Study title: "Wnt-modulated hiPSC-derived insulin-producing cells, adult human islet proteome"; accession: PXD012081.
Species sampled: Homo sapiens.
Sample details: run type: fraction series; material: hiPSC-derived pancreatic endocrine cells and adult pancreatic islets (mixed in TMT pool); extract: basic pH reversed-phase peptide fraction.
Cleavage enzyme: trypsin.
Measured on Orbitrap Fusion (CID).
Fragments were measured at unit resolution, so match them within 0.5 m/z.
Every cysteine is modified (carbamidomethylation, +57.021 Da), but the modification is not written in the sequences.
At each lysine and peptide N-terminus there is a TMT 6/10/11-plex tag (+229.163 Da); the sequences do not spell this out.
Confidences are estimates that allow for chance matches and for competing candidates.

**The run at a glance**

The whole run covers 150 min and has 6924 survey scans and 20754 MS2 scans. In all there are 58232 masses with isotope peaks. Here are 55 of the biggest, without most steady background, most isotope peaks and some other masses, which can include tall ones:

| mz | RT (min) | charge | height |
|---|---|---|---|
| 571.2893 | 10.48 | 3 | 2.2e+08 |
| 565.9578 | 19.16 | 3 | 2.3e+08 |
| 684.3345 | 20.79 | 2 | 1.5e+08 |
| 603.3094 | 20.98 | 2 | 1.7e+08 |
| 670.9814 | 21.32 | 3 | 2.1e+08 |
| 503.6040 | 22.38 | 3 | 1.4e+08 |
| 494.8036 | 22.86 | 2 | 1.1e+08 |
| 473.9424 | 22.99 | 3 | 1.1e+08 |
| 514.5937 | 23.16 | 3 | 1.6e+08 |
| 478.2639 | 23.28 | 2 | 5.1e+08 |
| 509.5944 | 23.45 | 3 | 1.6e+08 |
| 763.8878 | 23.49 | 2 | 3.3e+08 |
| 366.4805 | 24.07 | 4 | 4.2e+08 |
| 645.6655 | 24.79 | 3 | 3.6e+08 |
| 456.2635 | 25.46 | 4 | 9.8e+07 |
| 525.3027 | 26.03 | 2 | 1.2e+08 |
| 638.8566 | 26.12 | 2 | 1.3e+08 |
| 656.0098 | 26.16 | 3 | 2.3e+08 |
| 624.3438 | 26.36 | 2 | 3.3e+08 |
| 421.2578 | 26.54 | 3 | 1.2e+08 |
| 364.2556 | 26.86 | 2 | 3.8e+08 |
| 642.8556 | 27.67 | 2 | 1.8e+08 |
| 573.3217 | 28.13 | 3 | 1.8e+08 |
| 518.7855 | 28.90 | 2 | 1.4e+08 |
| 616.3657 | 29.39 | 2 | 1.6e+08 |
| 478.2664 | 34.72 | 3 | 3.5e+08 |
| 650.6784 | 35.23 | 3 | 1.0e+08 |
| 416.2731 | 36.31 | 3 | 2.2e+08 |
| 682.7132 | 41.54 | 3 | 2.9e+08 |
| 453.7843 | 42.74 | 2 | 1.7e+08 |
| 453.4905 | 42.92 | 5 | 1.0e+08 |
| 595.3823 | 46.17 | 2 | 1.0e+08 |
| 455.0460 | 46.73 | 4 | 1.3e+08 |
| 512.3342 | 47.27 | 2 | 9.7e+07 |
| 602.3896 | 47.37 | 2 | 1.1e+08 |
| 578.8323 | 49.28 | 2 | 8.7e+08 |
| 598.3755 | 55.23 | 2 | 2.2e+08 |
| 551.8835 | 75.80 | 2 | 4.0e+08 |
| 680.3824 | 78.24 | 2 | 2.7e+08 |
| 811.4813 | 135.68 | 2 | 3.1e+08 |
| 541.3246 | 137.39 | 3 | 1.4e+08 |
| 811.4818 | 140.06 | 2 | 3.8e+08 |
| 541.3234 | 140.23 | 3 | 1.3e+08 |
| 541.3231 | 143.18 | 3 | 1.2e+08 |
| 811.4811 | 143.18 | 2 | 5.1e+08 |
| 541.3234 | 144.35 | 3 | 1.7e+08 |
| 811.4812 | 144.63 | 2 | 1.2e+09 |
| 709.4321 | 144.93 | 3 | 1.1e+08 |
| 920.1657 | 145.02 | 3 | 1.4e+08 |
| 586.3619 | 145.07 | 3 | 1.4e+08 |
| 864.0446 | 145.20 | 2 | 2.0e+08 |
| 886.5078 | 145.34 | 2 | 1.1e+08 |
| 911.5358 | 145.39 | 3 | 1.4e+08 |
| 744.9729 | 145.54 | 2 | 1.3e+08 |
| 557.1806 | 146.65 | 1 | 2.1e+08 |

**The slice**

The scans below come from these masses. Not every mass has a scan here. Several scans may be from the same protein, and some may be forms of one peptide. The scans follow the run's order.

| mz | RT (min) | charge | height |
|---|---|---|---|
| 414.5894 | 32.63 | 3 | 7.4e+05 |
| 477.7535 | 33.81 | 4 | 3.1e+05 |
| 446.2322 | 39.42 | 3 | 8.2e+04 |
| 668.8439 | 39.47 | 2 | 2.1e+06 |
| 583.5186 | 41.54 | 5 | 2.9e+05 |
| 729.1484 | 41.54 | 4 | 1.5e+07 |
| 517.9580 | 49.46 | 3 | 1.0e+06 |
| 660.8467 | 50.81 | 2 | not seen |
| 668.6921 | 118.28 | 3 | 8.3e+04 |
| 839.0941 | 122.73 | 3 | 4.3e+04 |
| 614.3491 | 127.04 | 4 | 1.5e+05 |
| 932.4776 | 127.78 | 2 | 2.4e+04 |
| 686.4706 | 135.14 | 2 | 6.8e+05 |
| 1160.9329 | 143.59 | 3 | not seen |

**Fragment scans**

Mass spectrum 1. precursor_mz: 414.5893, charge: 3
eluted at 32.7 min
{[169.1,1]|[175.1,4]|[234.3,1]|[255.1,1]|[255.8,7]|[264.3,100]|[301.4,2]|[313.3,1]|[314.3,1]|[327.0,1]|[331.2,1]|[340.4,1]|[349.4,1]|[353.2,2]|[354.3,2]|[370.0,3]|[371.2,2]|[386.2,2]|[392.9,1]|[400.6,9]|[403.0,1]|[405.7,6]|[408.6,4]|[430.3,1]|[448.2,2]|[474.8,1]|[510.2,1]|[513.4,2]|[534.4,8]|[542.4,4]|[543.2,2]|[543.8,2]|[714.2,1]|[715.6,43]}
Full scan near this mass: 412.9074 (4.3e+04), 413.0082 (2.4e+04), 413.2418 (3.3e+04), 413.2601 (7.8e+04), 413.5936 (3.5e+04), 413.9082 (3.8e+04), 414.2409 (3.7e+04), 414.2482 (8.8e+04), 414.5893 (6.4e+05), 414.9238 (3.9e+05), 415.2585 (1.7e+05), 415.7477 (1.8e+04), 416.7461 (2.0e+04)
Rank 1: GLLSDPVRR
Estimated probability: 0.99
Ion assignments: 264.3 -> y4++, 715.6 -> b5, 400.6 -> b2, 534.4 -> b8++, 175.1 -> y1

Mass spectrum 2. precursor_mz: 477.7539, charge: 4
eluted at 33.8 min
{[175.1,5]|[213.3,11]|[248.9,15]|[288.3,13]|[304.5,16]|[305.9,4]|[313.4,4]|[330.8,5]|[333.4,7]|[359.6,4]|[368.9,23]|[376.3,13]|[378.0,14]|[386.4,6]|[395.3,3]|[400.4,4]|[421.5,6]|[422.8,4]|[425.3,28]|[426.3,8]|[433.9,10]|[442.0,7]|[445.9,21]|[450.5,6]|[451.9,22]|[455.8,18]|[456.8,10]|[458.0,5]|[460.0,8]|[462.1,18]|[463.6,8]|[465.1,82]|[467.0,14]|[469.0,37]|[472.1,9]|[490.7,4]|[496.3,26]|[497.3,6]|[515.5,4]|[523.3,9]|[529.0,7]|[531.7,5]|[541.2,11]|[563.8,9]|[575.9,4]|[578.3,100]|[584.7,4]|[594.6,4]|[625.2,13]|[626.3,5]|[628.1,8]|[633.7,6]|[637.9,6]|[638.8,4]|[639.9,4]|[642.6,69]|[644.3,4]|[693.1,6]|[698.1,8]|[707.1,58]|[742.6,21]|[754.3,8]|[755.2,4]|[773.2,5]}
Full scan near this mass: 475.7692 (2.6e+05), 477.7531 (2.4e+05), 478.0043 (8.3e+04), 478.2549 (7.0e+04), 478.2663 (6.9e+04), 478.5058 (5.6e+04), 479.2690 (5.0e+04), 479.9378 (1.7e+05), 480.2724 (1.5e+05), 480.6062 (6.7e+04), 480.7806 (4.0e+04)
Rank 1: RAPTWSPEEEAHLR
Estimated probability: 0.99
Ion assignments: 578.3 -> b8++, 465.1 -> b6++, 642.6 -> b9++, 707.1 -> b10++, 425.3 -> y3, 496.3 -> y4, 742.6 -> b11++, 248.9 -> y4++, 288.3 -> y2, 625.2 -> y5, 213.3 -> y3++, 541.2 -> b12+++, 754.3 -> y6, 426.3 -> y3 M+1, 497.3 -> y4 M+1, 626.3 -> y5 M+1, 175.1 -> y1, 755.2 -> y6 M+1, 490.7 -> y8++

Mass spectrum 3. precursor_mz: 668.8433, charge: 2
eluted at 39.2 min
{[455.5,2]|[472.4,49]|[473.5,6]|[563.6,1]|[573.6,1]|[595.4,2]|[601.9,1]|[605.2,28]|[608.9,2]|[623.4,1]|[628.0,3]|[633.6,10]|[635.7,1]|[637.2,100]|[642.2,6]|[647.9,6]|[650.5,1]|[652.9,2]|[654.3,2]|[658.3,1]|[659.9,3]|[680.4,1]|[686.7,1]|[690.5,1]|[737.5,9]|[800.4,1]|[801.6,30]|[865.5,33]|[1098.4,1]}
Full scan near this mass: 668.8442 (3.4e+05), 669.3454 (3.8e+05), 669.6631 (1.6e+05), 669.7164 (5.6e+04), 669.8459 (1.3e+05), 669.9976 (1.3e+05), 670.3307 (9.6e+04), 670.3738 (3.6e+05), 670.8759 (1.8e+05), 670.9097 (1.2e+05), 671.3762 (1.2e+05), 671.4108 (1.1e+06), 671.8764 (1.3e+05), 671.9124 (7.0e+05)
Rank 1: M[Oxidation]LM[Oxidation]LDPAER
Estimated probability: 0.85
Ion assignments: 637.2 -> b3, 472.4 -> y4, 865.5 -> b5, 473.5 -> y4 M+1, 659.9 -> precursor-H2O++

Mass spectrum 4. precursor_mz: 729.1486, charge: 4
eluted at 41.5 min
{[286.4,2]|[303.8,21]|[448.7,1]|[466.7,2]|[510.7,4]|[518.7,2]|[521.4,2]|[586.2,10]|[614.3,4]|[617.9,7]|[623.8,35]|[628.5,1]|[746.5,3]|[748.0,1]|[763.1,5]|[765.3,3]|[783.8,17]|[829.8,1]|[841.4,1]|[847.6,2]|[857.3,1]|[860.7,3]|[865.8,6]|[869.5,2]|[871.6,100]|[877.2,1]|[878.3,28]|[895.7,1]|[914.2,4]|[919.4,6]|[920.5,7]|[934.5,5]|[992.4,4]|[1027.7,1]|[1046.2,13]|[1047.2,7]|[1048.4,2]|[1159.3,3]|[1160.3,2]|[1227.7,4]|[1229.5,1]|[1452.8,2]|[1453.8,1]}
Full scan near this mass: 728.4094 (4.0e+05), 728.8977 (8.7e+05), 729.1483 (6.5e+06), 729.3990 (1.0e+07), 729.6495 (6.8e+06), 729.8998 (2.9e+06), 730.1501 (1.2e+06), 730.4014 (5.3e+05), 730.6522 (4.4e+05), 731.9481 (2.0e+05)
Rank 1: QCVENADLPEGEKKPIDQR
Estimated probability: 0.99
Ion assignments: 871.6 -> b17+++, 623.8 -> y12+++, 878.3 -> y11++, 763.1 -> b14+++, 934.5 -> y12++, 992.4 -> y13++, 510.7 -> y9+++, 746.5 -> b4, 765.3 -> y9++, 860.7 -> b5

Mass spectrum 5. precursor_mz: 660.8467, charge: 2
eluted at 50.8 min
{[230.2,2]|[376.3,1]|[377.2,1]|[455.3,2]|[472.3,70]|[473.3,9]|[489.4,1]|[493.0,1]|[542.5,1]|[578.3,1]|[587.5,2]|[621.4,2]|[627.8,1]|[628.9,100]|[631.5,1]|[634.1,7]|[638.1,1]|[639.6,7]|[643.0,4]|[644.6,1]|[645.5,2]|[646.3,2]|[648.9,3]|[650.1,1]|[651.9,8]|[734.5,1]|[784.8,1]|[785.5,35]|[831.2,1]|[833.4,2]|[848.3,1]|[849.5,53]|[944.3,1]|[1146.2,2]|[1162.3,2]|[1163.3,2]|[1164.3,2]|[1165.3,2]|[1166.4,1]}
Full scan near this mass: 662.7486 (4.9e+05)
Rank 1: M[Oxidation]LMLDPAER
Estimated probability: 0.98
Ion assignments: 472.3 -> y4, 849.5 -> b5, 473.3 -> y4 M+1, 651.9 -> precursor-H2O++

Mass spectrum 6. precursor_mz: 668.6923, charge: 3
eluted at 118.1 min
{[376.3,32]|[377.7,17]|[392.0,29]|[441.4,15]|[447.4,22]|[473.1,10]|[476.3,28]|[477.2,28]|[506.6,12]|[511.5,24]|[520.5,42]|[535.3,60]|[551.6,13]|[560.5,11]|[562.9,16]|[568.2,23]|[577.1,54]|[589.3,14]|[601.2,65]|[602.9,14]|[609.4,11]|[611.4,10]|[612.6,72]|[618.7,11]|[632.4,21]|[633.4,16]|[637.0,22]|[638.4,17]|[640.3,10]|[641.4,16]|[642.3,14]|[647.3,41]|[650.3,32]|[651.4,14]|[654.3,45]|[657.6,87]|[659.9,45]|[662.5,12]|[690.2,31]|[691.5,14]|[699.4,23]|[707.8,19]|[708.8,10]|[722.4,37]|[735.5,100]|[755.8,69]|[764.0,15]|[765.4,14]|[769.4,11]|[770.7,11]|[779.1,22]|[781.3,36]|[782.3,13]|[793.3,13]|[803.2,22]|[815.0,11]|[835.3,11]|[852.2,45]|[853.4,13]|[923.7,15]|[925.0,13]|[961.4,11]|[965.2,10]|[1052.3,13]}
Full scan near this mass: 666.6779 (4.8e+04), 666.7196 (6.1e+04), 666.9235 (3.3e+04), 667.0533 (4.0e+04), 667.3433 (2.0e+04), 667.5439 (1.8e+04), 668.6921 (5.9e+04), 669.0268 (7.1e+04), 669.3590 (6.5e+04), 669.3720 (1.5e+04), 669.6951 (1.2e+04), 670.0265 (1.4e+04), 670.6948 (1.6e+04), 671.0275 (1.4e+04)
Rank 1: RLGPEVASLAMDSLCR
Estimated probability: 0.99
Ion assignments: 735.5 -> b12++, 612.6 -> b10++, 535.3 -> y4, 577.1 -> b9++, 852.2 -> y7, 520.5 -> b8++, 781.3 -> y6, 650.3 -> y5, 392.0 -> b5++, 779.1 -> b13++, 441.4 -> b6++, 651.4 -> y5 M+1, 835.3 -> y7-NH3 or b14++

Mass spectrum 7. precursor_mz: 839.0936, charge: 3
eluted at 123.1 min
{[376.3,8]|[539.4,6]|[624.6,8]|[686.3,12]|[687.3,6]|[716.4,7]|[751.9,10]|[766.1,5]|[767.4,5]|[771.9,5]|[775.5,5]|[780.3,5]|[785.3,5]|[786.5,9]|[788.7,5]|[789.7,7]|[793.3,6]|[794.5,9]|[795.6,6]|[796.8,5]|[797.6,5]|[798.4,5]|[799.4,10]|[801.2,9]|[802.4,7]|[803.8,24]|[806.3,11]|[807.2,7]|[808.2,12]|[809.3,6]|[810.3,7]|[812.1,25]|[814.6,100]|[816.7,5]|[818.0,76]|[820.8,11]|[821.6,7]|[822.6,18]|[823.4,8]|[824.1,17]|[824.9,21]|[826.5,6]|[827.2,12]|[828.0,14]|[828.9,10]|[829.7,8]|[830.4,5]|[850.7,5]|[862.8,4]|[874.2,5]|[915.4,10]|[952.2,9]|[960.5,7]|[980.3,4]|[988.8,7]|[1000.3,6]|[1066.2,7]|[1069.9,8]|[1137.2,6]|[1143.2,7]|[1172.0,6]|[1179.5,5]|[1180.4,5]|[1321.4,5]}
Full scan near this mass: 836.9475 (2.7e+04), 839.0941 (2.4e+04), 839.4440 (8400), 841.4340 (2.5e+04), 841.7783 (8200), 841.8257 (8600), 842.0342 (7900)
Rank 1: FCSPISSELAQNHEFYK
Estimated probability: 0.90
Ion assignments: 686.3 -> y3, 915.4 -> b14++, 952.2 -> y5, 376.3 -> y1, 539.4 -> y2, 687.3 -> y3 M+1

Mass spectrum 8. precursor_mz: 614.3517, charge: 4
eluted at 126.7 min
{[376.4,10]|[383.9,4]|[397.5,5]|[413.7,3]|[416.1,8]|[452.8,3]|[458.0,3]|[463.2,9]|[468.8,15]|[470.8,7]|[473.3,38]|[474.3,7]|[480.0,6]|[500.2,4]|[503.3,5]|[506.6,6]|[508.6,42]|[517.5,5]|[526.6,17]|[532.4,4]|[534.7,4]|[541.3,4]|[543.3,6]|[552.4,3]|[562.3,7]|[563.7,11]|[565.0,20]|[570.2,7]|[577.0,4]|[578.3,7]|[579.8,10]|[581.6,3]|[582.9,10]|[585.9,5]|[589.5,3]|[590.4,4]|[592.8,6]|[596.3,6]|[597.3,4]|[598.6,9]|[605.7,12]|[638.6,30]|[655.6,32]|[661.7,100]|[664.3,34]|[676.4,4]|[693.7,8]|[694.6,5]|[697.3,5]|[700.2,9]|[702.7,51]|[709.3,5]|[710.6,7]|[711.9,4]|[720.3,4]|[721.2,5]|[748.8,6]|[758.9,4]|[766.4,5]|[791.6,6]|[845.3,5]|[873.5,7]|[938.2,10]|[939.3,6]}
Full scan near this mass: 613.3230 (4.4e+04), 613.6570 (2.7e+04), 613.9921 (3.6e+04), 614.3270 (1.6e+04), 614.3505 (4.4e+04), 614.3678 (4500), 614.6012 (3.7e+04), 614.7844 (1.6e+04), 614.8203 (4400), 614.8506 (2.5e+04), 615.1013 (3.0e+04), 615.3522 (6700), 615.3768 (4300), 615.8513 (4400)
Rank 1: AFNFGN[Deamidated]GLQM[Oxidation]LGQKPK
Estimated probability: 0.95
Ion assignments: 702.7 -> y8++, 508.6 -> y5++, 473.3 -> y2, 664.3 -> b10++, 638.6 -> y7++, 565.0 -> y6++, 526.6 -> b8++, 468.8 -> y8+++, 563.7 -> y11+++, 582.9 -> y12+++, 376.4 -> y1, 562.3 -> b3, 474.3 -> y2 M+1, 766.4 -> b5, 709.3 -> b4

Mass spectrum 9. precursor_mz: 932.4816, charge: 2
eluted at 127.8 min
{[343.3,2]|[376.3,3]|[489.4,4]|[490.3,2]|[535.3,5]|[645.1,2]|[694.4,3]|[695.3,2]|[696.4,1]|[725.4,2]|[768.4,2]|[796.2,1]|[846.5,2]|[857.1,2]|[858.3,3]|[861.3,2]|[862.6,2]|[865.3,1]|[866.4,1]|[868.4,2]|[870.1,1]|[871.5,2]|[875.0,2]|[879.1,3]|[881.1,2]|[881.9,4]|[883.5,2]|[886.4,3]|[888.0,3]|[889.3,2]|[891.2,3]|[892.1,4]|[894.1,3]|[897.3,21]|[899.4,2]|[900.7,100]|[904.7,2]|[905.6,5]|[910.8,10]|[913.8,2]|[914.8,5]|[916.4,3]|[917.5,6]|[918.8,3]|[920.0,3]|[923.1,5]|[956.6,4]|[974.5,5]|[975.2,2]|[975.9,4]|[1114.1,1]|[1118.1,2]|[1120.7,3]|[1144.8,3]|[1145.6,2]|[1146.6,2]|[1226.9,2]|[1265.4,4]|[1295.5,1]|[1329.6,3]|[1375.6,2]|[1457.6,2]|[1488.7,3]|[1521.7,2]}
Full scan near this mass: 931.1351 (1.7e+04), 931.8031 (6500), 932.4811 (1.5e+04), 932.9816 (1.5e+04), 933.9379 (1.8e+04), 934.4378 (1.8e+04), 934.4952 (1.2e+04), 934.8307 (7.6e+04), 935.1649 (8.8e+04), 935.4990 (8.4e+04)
Rank 1: LGPEVASLAM[Oxidation]DSLCR
Estimated probability: 0.90
Ion assignments: 535.3 -> y4, 1329.6 -> b11, 883.5 -> b7

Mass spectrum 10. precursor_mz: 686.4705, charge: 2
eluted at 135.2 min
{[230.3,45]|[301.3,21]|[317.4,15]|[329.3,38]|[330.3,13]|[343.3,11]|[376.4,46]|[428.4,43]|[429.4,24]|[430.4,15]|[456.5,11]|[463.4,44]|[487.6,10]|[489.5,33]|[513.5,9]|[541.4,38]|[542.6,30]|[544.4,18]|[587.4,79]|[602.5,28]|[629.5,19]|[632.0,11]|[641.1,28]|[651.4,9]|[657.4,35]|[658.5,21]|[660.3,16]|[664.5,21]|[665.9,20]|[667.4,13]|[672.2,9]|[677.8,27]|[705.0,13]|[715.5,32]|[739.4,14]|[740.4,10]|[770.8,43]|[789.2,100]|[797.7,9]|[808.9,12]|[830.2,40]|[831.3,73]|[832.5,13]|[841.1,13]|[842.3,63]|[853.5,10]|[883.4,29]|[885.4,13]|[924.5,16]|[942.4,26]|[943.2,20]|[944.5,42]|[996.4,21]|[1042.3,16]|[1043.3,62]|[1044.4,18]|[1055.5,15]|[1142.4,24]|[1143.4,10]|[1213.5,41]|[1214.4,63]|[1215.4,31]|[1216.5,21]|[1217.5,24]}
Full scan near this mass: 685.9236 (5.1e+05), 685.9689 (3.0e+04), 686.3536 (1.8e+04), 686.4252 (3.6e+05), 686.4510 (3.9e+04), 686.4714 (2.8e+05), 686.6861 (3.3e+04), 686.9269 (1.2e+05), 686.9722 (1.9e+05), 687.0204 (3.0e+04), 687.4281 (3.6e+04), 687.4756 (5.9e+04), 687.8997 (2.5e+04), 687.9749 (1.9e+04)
Rank 1: SIGGIIILK
Estimated probability: 0.99
Ion assignments: 376.4 -> y1, 657.4 -> b5, 489.5 -> y2, 715.5 -> y4, 602.5 -> y3, 677.8 -> precursor-H2O++, 544.4 -> b4, 317.4 -> b1, 885.4 -> y6, 487.6 -> b3

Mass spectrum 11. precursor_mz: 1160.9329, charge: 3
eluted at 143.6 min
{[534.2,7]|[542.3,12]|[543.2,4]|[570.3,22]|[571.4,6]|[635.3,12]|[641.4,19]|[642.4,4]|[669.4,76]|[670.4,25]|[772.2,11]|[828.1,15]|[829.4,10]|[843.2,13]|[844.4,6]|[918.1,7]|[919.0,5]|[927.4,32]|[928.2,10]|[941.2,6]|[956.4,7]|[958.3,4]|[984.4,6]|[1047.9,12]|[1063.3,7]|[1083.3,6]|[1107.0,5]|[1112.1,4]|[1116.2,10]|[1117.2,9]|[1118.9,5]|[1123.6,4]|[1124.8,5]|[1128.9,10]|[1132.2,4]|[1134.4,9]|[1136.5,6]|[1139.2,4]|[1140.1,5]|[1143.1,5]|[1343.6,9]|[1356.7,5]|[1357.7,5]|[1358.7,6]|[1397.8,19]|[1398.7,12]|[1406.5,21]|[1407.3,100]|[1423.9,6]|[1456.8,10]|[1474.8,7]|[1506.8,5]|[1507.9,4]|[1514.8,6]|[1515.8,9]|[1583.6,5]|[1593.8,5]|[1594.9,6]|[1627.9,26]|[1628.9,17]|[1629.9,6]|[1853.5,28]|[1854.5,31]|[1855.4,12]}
Rank 1: SGPVVPPNYSEGTLPYSYNLCIAHTGTK
Estimated probability: 0.99
Ion assignments: 669.4 -> b5, 927.4 -> y14++, 1627.9 -> b14, 670.4 -> b5 M+1, 570.3 -> b4, 1406.5 -> y23++, 641.4 -> a5, 1397.8 -> y23-H2O++, 1628.9 -> b14 M+1, 843.2 -> y6, 542.3 -> a4, 635.3 -> y4, 772.2 -> y5, 1116.2 -> y8, 829.4 -> y20-H2O+++, 1343.6 -> y10, 534.2 -> y3, 956.4 -> y7, 1514.8 -> b13, 571.4 -> b4 M+1, 844.4 -> y6 M+1, 1506.8 -> y11, 1593.8 -> y12, 1356.7 -> b11, 1507.9 -> y11 M+1

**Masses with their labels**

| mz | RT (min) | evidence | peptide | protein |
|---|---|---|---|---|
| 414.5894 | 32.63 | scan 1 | GLLSDPVRR | GPAA1 |
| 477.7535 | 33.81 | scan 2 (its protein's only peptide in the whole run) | RAPTWSPEEEAHLR | TIMELESS (rests on one peptide) |
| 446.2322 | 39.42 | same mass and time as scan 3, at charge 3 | M[Oxidation]LM[Oxidation]LDPAER | CASK (or a close relative) |
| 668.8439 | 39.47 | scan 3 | M[Oxidation]LM[Oxidation]LDPAER | CASK (or a close relative) |
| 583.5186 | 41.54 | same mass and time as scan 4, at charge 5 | QCVENADLPEGEKKPIDQR | PSMD1 |
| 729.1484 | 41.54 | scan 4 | QCVENADLPEGEKKPIDQR | PSMD1 |
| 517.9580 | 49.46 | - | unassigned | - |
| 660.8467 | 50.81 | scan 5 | M[Oxidation]LMLDPAER | CASK (or a close relative) |
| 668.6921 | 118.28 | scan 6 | RLGPEVASLAMDSLCR | PPOX |
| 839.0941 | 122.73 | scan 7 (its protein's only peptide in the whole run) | FCSPISSELAQNHEFYK | FOXP4 (rests on one peptide) |
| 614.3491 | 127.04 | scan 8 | AFNFGN[Deamidated]GLQM[Oxidation]LGQKPK | ACSL3 |
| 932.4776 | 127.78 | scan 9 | LGPEVASLAM[Oxidation]DSLCR | PPOX |
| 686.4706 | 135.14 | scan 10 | SIGGIIILK | PSMD1 |
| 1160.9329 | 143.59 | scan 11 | SGPVVPPNYSEGTLPYSYNLCIAHTGTK | PCDHGB6 |

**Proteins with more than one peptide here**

- Scans 4 and 10: 2 peptides of 26S proteasome non-ATPase regulatory subunit 1 (PSMD1, Q99460). These scans cover residues 111-129 and 907-915 of its 953 residues.
- Scans 6 and 9: 2 peptides of Protoporphyrinogen oxidase (PPOX, P50336). These scans cover residues 153-168 of its 477 residues.